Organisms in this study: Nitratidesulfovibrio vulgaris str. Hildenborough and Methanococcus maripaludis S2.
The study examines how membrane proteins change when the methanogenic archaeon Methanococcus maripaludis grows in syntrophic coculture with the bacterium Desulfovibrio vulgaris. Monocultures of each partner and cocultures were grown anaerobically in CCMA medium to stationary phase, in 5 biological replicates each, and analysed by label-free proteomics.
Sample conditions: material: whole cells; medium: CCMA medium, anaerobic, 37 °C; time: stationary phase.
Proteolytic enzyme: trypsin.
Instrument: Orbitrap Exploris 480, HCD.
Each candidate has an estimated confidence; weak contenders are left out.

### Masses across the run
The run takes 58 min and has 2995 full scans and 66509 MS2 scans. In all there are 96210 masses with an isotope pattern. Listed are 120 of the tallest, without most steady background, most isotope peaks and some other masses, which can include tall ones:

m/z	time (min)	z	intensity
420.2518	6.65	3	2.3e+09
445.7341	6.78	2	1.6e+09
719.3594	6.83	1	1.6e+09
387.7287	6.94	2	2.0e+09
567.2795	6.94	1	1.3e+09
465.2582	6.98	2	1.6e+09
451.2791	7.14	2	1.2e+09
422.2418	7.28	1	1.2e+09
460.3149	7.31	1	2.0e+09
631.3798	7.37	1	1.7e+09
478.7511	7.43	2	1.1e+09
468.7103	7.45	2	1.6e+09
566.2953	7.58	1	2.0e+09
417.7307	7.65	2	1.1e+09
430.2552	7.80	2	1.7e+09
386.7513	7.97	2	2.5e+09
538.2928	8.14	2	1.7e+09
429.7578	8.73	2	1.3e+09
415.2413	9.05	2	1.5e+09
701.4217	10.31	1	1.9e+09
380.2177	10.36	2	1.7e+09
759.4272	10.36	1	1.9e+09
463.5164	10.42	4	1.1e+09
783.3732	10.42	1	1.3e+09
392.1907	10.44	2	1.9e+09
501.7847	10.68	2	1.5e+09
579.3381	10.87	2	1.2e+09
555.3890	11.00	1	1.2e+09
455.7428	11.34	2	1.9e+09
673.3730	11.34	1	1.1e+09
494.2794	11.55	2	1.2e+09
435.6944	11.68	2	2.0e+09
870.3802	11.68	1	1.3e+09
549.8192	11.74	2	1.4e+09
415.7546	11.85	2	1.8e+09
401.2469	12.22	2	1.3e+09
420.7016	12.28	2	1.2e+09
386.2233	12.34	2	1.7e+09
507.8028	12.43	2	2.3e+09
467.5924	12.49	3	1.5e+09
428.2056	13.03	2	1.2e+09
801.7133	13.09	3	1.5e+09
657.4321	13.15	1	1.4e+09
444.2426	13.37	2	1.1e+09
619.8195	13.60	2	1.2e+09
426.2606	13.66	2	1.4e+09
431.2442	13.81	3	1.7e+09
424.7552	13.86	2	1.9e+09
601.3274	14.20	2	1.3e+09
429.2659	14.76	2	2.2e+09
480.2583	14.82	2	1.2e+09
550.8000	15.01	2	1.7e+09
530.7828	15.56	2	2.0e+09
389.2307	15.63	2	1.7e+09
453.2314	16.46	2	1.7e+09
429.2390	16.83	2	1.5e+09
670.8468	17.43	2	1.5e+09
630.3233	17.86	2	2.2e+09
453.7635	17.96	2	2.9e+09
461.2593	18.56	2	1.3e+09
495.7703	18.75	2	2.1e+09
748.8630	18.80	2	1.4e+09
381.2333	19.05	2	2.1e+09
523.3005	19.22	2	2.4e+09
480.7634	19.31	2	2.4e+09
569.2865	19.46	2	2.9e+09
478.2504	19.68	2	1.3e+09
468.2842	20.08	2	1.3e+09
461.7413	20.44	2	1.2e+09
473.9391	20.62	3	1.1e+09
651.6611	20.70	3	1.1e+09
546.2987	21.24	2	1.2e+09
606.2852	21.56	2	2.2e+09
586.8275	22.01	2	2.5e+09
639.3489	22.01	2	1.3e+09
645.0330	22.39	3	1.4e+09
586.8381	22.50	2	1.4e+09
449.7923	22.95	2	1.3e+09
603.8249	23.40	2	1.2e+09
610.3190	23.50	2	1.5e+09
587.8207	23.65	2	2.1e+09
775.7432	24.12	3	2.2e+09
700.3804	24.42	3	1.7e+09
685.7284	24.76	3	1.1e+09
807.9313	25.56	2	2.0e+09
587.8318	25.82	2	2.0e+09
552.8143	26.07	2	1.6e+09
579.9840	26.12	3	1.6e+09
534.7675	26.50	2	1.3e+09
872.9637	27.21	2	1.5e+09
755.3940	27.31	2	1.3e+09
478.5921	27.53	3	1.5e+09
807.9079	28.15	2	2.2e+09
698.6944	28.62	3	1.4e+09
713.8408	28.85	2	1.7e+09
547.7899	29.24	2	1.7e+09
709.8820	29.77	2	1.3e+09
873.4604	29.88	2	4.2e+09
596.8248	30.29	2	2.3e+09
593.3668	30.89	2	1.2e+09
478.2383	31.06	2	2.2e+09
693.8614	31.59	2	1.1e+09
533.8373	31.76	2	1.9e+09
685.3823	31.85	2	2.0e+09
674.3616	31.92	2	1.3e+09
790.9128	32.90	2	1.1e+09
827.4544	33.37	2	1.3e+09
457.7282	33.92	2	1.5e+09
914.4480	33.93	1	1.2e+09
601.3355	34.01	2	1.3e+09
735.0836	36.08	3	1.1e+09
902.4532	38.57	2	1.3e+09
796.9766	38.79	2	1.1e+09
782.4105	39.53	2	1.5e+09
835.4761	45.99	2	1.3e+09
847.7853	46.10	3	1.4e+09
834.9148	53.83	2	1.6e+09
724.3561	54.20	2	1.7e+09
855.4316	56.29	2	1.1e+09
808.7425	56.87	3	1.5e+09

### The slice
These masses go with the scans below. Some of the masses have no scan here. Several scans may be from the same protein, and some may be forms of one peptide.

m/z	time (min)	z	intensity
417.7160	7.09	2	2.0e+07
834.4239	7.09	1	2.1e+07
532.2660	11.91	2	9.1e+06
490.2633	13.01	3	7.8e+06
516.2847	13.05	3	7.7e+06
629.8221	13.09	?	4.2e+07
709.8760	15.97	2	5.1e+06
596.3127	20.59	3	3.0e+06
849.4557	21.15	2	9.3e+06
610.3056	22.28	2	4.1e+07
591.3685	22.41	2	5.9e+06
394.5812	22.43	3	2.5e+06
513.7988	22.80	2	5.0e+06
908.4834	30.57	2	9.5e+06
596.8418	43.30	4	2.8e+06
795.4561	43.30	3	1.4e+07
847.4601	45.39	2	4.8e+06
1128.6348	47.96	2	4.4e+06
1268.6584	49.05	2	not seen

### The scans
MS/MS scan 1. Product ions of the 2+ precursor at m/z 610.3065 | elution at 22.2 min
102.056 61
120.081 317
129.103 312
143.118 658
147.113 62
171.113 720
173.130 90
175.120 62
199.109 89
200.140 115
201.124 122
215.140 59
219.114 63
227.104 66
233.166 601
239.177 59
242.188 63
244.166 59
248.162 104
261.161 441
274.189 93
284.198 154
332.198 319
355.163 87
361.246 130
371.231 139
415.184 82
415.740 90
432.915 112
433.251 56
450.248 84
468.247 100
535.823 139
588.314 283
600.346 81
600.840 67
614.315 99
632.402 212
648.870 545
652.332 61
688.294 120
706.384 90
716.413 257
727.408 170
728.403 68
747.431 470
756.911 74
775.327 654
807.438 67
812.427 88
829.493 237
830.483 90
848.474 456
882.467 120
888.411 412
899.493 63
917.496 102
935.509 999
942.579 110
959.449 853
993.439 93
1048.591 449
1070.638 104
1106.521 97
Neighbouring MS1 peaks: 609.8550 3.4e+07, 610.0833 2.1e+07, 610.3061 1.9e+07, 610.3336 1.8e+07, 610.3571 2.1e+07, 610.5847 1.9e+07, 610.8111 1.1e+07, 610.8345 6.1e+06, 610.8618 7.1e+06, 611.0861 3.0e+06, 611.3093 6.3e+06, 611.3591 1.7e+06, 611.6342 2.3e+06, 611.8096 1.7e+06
Peak annotations: no ion series assigned
What it could be: no peptide assigned
Several fragments fit a peptide of similar m/z: IKELGGEPTTDPEGAIIKGQEVR, charge 4, m/z 610.08; its peaks: 175.120 = y1, 242.188 = b2, 274.189 = y2, 371.231 = b3, 588.314 = y5, 829.493 = y7, 942.579 = y8, 1070.638 = y10

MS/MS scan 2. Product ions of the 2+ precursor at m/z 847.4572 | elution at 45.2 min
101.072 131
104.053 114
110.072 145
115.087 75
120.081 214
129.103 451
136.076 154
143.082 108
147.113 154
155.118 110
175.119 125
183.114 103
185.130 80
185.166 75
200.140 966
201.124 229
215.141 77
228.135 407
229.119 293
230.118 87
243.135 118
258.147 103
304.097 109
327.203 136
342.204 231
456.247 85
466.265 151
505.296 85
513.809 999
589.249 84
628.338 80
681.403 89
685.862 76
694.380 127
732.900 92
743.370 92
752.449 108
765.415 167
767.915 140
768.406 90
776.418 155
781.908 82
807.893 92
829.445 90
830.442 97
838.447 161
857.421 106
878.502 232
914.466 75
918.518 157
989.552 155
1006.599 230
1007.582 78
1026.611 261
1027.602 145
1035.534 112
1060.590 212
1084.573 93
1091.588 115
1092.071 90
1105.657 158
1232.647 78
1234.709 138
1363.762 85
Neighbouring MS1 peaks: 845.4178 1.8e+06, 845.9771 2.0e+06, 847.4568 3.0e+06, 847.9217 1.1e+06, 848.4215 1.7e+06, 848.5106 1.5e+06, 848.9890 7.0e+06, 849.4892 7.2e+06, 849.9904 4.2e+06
Peak annotations: no ion series assigned
What it could be: unknown

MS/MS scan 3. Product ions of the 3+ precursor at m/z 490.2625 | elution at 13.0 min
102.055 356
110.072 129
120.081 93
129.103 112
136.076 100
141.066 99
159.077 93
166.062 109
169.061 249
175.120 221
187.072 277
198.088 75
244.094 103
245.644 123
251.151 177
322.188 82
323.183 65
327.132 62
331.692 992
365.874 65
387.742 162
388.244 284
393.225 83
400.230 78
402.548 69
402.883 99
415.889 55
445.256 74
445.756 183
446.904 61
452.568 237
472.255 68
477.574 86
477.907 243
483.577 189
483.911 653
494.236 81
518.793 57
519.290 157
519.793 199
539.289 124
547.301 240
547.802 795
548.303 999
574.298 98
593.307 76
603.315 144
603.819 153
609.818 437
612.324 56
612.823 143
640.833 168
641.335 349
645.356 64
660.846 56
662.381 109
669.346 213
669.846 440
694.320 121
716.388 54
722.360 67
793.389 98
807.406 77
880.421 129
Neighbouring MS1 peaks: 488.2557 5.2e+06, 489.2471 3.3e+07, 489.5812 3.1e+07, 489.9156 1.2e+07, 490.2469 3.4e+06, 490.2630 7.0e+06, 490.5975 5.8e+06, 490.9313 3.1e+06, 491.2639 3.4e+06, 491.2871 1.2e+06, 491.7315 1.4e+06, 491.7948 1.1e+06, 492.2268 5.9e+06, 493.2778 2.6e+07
Peak annotations: 175.120 = y1, 662.381 = y5, 331.692 = y5^2, 574.298 = y9^2, 609.818 = y10^2, 452.568 = y11^3, 251.151 = b2, 322.188 = b3, 807.406 = b7, 645.356 = y5-NH3, 669.346 = y11-H2O^2, 102.055 = E immonium, 110.072 = H immonium, 136.076 = Y immonium
What it could be:
1) IHAQELDPAYRR (good)
From: Pyridine nucleotide-disulfide oxidoreductase (DVU_1772, Q72B66, Nitratidesulfovibrio vulgaris)

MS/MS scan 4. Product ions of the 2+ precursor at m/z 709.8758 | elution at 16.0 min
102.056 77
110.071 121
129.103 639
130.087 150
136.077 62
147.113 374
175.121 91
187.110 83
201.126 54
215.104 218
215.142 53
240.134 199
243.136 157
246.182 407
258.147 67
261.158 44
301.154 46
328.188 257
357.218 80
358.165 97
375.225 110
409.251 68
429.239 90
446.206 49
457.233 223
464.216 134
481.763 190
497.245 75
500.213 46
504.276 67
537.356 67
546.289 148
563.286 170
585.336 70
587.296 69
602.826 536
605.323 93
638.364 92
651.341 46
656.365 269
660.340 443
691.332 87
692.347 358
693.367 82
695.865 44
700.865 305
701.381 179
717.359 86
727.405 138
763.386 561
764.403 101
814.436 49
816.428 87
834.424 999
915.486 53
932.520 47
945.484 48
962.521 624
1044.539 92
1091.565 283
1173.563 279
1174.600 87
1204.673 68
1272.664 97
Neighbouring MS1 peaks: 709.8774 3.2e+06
Peak annotations: 147.113 = y1, 246.182 = y2, 375.225 = y3, 504.276 = y4, 605.323 = y5, 692.347 = y6, 763.386 = y7, 834.424 = y8, 962.521 = y9, 481.763 = y9^2, 1091.565 = y10, 546.289 = y10^2, 602.826 = y11^2, 660.340 = y12^2, 215.104 = b2, 328.188 = b3, 457.233 = b4, 585.336 = b5, 656.365 = b6, 727.405 = b7, 814.436 = b8, 915.486 = b9, 1044.539 = b10, 1173.563 = b11, 587.296 = b11^2, 129.103 = y1-H2O, 130.087 = y1-NH3, 357.218 = y3-H2O, 945.484 = y9-NH3, 651.341 = y12-H2O^2, 638.364 = b6-H2O, 187.110 = a2, 429.239 = a4, 700.865 = p-H2O^2, 215.142 = internal-LE-CO, 240.134 = internal-EK-H2O, 243.136 = internal-LE, 258.147 = internal-EK, 358.165 = internal-DLE, 102.056 = E immonium
What it could be:
1) VDLEKAASTEEVK (firm)
From: Large ribosomal subunit protein eL14 (rpl14e, Q6LZK2, Methanococcus maripaludis)

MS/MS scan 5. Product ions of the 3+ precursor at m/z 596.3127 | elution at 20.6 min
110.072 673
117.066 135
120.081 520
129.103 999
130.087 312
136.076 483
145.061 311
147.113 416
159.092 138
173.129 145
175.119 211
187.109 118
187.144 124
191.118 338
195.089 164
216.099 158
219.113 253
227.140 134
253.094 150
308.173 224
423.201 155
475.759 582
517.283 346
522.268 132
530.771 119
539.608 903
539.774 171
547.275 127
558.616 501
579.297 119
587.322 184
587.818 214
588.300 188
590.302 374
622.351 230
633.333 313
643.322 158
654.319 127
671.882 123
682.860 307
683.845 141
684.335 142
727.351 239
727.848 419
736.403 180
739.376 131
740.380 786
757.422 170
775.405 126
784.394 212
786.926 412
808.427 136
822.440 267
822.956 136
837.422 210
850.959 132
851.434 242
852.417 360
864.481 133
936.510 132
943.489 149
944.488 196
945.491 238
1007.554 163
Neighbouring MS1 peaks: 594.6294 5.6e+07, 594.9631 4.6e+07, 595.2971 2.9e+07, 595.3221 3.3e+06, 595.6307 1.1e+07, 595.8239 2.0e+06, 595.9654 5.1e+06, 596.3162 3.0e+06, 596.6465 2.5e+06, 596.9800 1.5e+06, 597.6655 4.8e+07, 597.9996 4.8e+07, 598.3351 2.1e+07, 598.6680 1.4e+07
Peak annotations: 147.113 = y1, 475.759 = y8^2, 633.333 = y11^2, 682.860 = y12^2, 740.380 = y13^2, 539.608 = y14^3, 558.616 = y15^3, 308.173 = b3, 423.201 = b4, 522.268 = b5, 837.422 = b8, 739.376 = b14^2, 129.103 = y1-H2O, 130.087 = y1-NH3, 590.302 = p-H2O^3, 110.072 = H immonium, 136.076 = Y immonium
What it could be:
1) LGHDVSLDGLREQGYK (good)
From: Pyridine nucleotide-disulfide oxidoreductase (DVU_1772, Q72B66, Nitratidesulfovibrio vulgaris)

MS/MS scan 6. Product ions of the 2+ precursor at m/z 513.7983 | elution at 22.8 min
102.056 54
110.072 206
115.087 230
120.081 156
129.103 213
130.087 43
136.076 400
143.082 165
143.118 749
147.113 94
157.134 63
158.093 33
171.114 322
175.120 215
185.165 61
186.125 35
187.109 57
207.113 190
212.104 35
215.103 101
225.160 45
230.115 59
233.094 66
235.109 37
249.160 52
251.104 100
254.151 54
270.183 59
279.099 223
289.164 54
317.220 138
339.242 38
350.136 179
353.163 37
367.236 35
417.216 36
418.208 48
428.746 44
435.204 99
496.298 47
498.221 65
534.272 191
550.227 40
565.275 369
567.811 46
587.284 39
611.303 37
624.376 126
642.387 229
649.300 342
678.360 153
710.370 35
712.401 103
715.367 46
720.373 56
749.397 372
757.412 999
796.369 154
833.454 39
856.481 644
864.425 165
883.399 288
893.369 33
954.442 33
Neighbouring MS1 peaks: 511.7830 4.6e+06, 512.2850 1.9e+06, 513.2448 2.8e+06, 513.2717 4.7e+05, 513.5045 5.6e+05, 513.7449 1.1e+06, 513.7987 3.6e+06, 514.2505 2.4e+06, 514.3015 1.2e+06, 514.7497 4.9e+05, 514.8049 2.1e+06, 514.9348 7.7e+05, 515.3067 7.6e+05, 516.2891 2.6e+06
Peak annotations: 147.113 = y1, 317.220 = y3, 642.387 = y6, 757.412 = y7, 856.481 = y8, 428.746 = y8^2, 171.114 = b2, 270.183 = b3, 611.303 = b6, 710.370 = b7, 129.103 = y1-H2O, 130.087 = y1-NH3, 624.376 = y6-H2O, 749.397 = b8-H2O, 143.118 = a2, 187.109 = internal-VD-CO, 215.103 = internal-VD, 254.151 = internal-PVG, 367.236 = internal-PVGI, 102.056 = E immonium
What it could be:
1) GLVDEPVGIK (firm)
From: Pyridine nucleotide-disulfide oxidoreductase (DVU_1772, Q72B66, Nitratidesulfovibrio vulgaris)
Likely co-fragmented peptide: YDAIFENR, charge 2, m/z 514.25; its peaks: 175.120 = y1, 279.099 = b2, 289.164 = y2, 350.136 = b3, 418.208 = y3, 565.275 = y4, 678.360 = y5, 864.425 = y7

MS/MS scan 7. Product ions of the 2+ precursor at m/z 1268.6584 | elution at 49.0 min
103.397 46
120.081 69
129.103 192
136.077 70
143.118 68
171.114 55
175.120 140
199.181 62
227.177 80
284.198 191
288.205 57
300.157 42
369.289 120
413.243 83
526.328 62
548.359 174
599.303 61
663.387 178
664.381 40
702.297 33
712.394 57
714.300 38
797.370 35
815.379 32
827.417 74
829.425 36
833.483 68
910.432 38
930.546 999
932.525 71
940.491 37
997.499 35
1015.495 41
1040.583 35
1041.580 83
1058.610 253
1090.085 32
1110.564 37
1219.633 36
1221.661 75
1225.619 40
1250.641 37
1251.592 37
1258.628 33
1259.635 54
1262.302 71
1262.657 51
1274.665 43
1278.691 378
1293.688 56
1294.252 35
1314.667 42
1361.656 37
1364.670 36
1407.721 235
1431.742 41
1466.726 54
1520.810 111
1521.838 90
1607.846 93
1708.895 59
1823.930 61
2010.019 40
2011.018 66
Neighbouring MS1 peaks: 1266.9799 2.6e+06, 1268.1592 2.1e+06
Peak annotations: 175.120 = y1, 288.205 = y2, 548.359 = y4, 663.387 = y5, 833.483 = y7, 930.546 = y8, 1058.610 = y9, 1221.661 = y10, 1278.691 = y11, 1407.721 = y12, 1520.810 = y13, 1607.846 = y14, 1708.895 = y15, 1823.930 = y16, 2010.019 = y18, 227.177 = b2, 284.198 = b3, 526.328 = b5, 712.394 = b7, 827.417 = b8, 1015.495 = b10, 1314.667 = b13, 1040.583 = y9-H2O, 1041.580 = y9-NH3, 997.499 = b10-H2O, 1110.564 = b11-H2O, 199.181 = a2, 1259.635 = p-NH3^2, 143.118 = internal-LG-CO, 171.114 = internal-LG, 300.157 = internal-GIE, 413.243 = internal-LGIE, 120.081 = F immonium, 136.077 = Y immonium, 2011.018 = y18 13C
What it could be:
1) LLGIEGEDTSLEGYQPGIDFLLR selected as M+1 (firm)
From: Pyridine nucleotide-disulfide oxidoreductase (DVU_1772, Q72B66, Nitratidesulfovibrio vulgaris)

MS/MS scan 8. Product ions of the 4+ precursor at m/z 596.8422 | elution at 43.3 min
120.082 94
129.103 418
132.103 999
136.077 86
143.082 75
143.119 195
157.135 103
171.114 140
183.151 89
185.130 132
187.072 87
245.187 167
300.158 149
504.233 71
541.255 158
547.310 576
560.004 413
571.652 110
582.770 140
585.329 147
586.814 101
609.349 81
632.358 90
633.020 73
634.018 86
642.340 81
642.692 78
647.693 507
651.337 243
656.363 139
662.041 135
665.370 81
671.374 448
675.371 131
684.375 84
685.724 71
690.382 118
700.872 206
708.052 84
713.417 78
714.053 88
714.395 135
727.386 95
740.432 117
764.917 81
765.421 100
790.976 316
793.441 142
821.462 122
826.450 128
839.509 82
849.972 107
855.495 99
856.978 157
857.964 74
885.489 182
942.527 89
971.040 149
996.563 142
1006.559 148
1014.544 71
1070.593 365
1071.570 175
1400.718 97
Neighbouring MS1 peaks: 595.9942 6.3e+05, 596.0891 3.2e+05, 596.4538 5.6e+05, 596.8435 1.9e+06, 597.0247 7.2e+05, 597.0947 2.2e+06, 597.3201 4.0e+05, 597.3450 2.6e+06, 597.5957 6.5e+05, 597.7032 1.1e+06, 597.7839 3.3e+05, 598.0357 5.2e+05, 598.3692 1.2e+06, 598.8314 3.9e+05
Peak annotations: 132.103 = y1, 245.187 = y2, 671.374 = y13^2, 765.421 = y15^2, 585.329 = b5, 713.417 = b6, 855.495 = b8, 942.527 = b9, 586.814 = b11^2, 651.337 = b12^2, 1400.718 = b13, 700.872 = b13^2, 764.917 = b14^2, 821.462 = b15^2, 856.978 = b16^2, 571.652 = b16^3, 609.349 = b17^3, 971.040 = b18^2, 647.693 = b18^3, 1006.559 = b19^2, 1070.593 = b21^2, 714.053 = b21^3, 143.082 = internal-AA, 143.119 = internal-GL-CO, 157.135 = internal-LA-CO, 171.114 = internal-GL, 185.130 = internal-LA, 187.072 = internal-DA, 300.158 = internal-ALD
What it could be:
1) KVDLEKAASTEEVKLALDAAGLL (firm)
From: Large ribosomal subunit protein eL14 (rpl14e, Q6LZK2, Methanococcus maripaludis)

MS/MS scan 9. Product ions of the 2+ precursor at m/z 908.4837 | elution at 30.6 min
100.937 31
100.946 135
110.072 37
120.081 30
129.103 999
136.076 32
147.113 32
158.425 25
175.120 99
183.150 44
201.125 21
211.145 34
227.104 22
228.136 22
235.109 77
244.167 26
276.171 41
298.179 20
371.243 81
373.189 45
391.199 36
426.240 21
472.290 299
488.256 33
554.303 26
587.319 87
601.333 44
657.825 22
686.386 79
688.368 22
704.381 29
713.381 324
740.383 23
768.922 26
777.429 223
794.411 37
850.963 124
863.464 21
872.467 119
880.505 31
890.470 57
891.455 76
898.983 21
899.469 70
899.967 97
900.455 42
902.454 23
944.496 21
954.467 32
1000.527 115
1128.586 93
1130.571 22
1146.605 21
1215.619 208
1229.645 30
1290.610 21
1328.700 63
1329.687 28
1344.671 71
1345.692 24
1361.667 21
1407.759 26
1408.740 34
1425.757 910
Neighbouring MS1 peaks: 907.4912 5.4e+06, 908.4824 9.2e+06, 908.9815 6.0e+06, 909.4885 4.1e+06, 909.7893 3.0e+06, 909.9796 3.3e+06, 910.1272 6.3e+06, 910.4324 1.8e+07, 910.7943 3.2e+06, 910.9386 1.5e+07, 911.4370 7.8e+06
Peak annotations: 175.120 = y1, 371.243 = y3, 472.290 = y4, 587.319 = y5, 686.386 = y6, 872.467 = y7, 1000.527 = y8, 1128.586 = y9, 1215.619 = y10, 1328.700 = y11, 1425.757 = y12, 713.381 = y12^2, 777.429 = y13^2, 850.963 = y14^2, 391.199 = b3, 488.256 = b4, 601.333 = b5, 688.368 = b6, 944.496 = b8, 1130.571 = b9, 1229.645 = b10, 1344.671 = b11, 1407.759 = y12-H2O, 1408.740 = y12-NH3, 704.381 = y12-H2O^2, 768.922 = y13-NH3^2, 373.189 = b3-H2O, 235.109 = a2, 899.469 = p-H2O^2, 899.967 = p-NH3^2, 183.150 = internal-PL-CO, 201.125 = internal-LS, 211.145 = internal-PL, 276.171 = internal-FK, 298.179 = internal-PLS, 426.240 = internal-PLSQ, 120.081 = F immonium
What it could be:
1) DFKPLSQQWVDTPVR (firm)
From: Pyridine nucleotide-disulfide oxidoreductase (DVU_1772, Q72B66, Nitratidesulfovibrio vulgaris)

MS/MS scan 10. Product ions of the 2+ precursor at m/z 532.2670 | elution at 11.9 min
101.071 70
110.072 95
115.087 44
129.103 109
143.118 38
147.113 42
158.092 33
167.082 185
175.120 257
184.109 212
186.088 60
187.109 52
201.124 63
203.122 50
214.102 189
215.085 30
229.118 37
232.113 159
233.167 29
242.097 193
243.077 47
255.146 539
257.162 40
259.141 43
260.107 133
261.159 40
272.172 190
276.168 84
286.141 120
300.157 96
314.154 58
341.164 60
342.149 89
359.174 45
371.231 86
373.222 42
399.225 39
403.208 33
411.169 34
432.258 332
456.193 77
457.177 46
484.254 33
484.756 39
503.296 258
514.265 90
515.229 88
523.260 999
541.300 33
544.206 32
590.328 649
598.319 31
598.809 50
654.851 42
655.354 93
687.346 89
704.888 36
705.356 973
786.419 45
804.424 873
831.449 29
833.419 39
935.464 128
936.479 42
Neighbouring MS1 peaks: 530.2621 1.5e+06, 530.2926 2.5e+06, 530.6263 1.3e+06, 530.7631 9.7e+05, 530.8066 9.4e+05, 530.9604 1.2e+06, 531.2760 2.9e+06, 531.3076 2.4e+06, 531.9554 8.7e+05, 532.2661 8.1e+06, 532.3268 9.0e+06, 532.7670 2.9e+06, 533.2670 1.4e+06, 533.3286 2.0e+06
Peak annotations: 175.120 = y1, 276.168 = y2, 432.258 = y4, 503.296 = y5, 590.328 = y6, 705.356 = y7, 804.424 = y8, 935.464 = y9, 260.107 = b2, 359.174 = b3, 158.092 = y1-NH3, 259.141 = y2-NH3, 687.346 = y7-H2O, 786.419 = y8-H2O, 242.097 = b2-H2O, 341.164 = b3-H2O, 342.149 = b3-NH3, 456.193 = b4-H2O, 457.177 = b4-NH3, 544.206 = b5-NH3, 101.071 = a1, 232.113 = a2, 523.260 = p-H2O^2, 201.124 = internal-VT
What it could be:
1) QMVDSAGVTR (firm)
From: Pyridine nucleotide-disulfide oxidoreductase (DVU_1772, Q72B66, Nitratidesulfovibrio vulgaris)

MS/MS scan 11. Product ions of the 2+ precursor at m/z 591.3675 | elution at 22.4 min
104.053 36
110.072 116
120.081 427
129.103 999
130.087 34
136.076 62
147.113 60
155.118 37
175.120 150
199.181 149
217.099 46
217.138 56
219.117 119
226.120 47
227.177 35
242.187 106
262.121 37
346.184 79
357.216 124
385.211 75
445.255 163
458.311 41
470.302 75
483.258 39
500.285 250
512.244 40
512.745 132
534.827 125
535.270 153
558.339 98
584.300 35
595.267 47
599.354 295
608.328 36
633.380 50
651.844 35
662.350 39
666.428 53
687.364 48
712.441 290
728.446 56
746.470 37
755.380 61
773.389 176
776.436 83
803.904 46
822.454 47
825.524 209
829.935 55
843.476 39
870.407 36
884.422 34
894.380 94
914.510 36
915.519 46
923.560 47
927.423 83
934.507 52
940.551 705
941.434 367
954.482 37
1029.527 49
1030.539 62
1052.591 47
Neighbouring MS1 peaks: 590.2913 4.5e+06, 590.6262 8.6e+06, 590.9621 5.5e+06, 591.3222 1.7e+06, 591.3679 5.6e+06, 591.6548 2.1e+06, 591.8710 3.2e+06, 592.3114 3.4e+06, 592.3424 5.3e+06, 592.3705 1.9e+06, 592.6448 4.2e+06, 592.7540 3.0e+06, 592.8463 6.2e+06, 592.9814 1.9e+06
Peak annotations: 175.120 = y1, 500.285 = y4, 599.354 = y5, 712.441 = y6, 825.524 = y7, 940.551 = y8, 534.827 = y9^2, 242.187 = b2, 357.216 = b3, 470.302 = b4, 483.258 = y4-NH3
What it could be:
1) LKDLIVPVER (good)
2) LKDIIVPVER (speculative)
From: 4Fe-4S ferredoxin-type domain-containing protein (ehaR, Q6LX87, Methanococcus maripaludis)
Likely co-fragmented peptide: FNGEVGHDADGLIVNGR, charge 3, m/z 590.63; its peaks: 262.121 = b2, 346.184 = y3, 445.255 = y4, 558.339 = y5, 728.446 = y7, 843.476 = y8, 914.510 = y9

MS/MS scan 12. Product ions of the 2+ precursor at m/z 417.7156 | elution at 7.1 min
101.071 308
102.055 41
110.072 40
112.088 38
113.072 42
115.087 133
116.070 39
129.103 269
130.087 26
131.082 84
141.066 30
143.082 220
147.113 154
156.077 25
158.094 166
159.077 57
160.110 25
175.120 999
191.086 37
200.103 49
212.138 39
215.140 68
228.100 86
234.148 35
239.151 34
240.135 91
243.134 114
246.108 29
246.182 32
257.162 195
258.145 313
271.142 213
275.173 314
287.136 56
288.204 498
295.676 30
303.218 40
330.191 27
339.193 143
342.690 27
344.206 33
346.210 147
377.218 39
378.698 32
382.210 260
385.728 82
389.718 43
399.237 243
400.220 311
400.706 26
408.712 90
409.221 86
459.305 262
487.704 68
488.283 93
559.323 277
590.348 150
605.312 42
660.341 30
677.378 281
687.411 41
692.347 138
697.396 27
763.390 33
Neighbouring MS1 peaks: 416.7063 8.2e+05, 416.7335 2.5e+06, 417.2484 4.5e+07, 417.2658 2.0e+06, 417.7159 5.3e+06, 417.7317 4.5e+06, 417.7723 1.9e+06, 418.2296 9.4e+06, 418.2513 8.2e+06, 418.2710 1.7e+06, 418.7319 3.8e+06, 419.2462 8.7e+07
Relative to scan 4, this peptide measures about 584.32 Da lighter. Recurring here: scan 4's y1, y2, y5, y6 and y7. Shifted by that mass: that scan's b7 to 143.082 (b2 here).
Peak annotations: 147.113 = y1, 246.182 = y2, 605.312 = y5, 692.347 = y6, 763.390 = y7, 143.082 = b2, 129.103 = y1-H2O, 130.087 = y1-NH3, 115.087 = a2, 408.712 = p-H2O^2, 102.055 = E immonium
What it could be:
1) AASTEEVK (good)
From: Large ribosomal subunit protein eL14 (rpl14e, Q6LZK2, Methanococcus maripaludis)
Likely co-fragmented peptide: GTSMGVKR, charge 2, m/z 418.23; its peaks: 159.077 = b2, 175.120 = y1, 246.108 = b3, 459.305 = y4, 590.348 = y5, 677.378 = y6

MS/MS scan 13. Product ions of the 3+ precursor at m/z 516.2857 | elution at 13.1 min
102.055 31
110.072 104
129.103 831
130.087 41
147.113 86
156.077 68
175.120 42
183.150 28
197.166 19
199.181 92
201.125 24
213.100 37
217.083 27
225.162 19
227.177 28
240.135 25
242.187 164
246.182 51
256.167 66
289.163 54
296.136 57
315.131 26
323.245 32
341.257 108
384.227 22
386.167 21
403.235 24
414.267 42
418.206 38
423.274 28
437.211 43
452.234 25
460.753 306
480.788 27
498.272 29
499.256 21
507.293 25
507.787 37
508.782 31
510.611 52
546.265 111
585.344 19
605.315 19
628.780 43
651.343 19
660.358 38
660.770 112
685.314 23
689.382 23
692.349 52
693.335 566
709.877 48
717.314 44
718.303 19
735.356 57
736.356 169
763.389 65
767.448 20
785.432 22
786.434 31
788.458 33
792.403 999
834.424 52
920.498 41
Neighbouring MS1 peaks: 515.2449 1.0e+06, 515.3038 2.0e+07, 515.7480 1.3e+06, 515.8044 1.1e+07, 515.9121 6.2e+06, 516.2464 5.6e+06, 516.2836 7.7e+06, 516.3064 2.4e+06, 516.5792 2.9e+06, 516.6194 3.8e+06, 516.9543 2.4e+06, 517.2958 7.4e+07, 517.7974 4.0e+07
Against scan 4, the neutral mass is about 128.10 Da heavier. Recurring here: that scan's y1, y2, y5, y6, y7 and y8.
Peak annotations: 147.113 = y1, 246.182 = y2, 605.315 = y5, 692.349 = y6, 763.389 = y7, 834.424 = y8, 709.877 = y13^2, 129.103 = y1-H2O, 130.087 = y1-NH3, 510.611 = p-NH3^3, 102.055 = E immonium
What it could be:
1) KVDLEKAASTEEVK (good)
From: Large ribosomal subunit protein eL14 (rpl14e, Q6LZK2, Methanococcus maripaludis)

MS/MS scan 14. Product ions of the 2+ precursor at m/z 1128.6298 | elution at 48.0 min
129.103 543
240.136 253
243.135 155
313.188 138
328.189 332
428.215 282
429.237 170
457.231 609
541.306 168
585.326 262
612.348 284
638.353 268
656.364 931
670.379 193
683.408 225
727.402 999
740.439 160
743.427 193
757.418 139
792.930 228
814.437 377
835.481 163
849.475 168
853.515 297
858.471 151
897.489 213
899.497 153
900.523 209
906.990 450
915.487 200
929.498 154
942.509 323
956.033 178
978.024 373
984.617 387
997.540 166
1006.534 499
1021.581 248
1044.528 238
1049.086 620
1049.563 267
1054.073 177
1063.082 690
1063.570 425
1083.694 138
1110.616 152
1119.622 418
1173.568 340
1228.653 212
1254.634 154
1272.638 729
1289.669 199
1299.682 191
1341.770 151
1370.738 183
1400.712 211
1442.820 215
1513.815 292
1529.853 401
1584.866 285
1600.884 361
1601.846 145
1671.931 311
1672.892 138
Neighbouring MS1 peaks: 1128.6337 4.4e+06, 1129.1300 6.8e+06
Relative to scan 8, the neutral mass is about 128.09 Da lighter. Moved by the same mass: that scan's b5 to 457.231 (b4 here), b6 to 585.326 (b5 here), b8 to 727.402 (b7 here), b9 to 814.437 (b8 here), b13 to 1272.638 (b12 here).
Peak annotations: 743.427 = y8, 984.617 = y10, 1083.694 = y11, 1341.770 = y13, 1442.820 = y14, 1529.853 = y15, 1600.884 = y16, 1671.931 = y17, 900.523 = y18^2, 1021.581 = y20^2, 328.189 = b3, 457.231 = b4, 585.326 = b5, 656.364 = b6, 727.402 = b7, 814.437 = b8, 915.487 = b9, 1044.528 = b10, 1173.568 = b11, 1272.638 = b12, 1513.815 = b14, 757.418 = b14^2, 1584.866 = b15, 792.930 = b15^2, 849.475 = b16^2, 906.990 = b17^2, 942.509 = b18^2, 978.024 = b19^2, 1006.534 = b20^2, 1063.082 = b21^2, 541.306 = y6-H2O, 956.033 = y19-H2O^2, 638.353 = b6-H2O, 1254.634 = b12-H2O, 997.540 = b20-H2O^2, 1054.073 = b21-H2O^2, 429.237 = a4, 1119.622 = p-H2O^2, 243.135 = internal-LE, 313.188 = internal-AAGL
What it could be:
1) VDLEKAASTEEVKLALDAAGLL (firm)
From: Large ribosomal subunit protein eL14 (rpl14e, Q6LZK2, Methanococcus maripaludis)

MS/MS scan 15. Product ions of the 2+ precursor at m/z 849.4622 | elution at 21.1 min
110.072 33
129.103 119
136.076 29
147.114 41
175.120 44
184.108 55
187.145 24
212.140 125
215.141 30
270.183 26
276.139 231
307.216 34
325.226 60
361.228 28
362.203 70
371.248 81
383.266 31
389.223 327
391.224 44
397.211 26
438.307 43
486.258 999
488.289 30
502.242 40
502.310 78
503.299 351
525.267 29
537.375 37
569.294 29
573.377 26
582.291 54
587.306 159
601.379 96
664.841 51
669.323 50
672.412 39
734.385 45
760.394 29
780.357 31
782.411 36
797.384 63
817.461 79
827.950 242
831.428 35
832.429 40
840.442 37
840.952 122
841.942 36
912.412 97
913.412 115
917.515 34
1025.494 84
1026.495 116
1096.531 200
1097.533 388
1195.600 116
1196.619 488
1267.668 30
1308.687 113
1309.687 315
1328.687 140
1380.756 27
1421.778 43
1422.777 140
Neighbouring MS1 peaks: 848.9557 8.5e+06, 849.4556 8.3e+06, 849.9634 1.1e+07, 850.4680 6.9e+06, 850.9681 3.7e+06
Peak annotations: 147.114 = y1, 362.203 = y3, 525.267 = y4, 582.291 = y5, 669.323 = y6, 797.384 = y7, 912.412 = y8, 1025.494 = y9, 1096.531 = y10, 1195.600 = y11, 1308.687 = y12, 1421.778 = y13, 276.139 = b2, 389.223 = b3, 502.310 = b4, 601.379 = b5, 672.412 = b6, 129.103 = y1-H2O, 780.357 = y7-NH3, 212.140 = b2-CH4SO, 325.226 = b3-CH4SO, 438.307 = b4-CH4SO, 537.375 = b5-CH4SO, 361.228 = a3, 573.377 = a5, 840.442 = p-NH3^2, 136.076 = Y immonium, 913.412 = y8 13C, 1026.495 = y9 13C, 1097.533 = y10 13C, 1309.687 = y12 13C, 1422.777 = y13 13C
What it could be:
1) M[Oxidation]KILVAIDQSGYSQK selected as M+1 (good)
From: Universal stress protein family (DVU_2100, Q72A97, Nitratidesulfovibrio vulgaris)

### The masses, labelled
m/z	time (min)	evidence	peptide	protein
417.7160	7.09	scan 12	AASTEEVK	rpl14e
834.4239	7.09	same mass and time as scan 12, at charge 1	AASTEEVK	rpl14e
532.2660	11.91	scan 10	QMVDSAGVTR	Pyridine nucleotide-disulfide oxidoreductase (Q72B66)
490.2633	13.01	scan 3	IHAQELDPAYRR	Pyridine nucleotide-disulfide oxidoreductase (Q72B66)
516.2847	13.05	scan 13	KVDLEKAASTEEVK	rpl14e
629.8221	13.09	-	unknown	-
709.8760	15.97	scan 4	VDLEKAASTEEVK	rpl14e
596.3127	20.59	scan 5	LGHDVSLDGLREQGYK	Pyridine nucleotide-disulfide oxidoreductase (Q72B66)
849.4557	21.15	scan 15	M[Oxidation]KILVAIDQSGYSQK selected as M+1	Universal stress protein family (Q72A97)
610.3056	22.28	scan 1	unknown	-
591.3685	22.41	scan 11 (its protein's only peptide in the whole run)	LKDLIVPVER	ehaR (rests on one peptide)
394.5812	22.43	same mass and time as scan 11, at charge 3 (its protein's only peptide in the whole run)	LKDLIVPVER	ehaR (rests on one peptide)
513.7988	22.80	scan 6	GLVDEPVGIK	Pyridine nucleotide-disulfide oxidoreductase (Q72B66)
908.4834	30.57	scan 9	DFKPLSQQWVDTPVR	Pyridine nucleotide-disulfide oxidoreductase (Q72B66)
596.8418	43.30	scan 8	KVDLEKAASTEEVKLALDAAGLL	rpl14e
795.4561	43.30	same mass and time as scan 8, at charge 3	KVDLEKAASTEEVKLALDAAGLL	rpl14e
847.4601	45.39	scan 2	unknown	-
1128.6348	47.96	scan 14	VDLEKAASTEEVKLALDAAGLL	rpl14e
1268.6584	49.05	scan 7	LLGIEGEDTSLEGYQPGIDFLLR selected as M+1	Pyridine nucleotide-disulfide oxidoreductase (Q72B66)

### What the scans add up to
- Scans 3, 5, 6, 7, 9 and 10: 6 peptides of Pyridine nucleotide-disulfide oxidoreductase (DVU_1772, Q72B66, Nitratidesulfovibrio vulgaris). These scans cover residues 218-227, 330-345, 358-380, 462-471, 601-615 and 620-631 of its 673 residues.
- Scans 4, 8, 12, 13 and 14: 5 peptides of Large ribosomal subunit protein eL14 (rpl14e, Q6LZK2, Methanococcus maripaludis). These scans cover residues 55-77 of its 77 residues.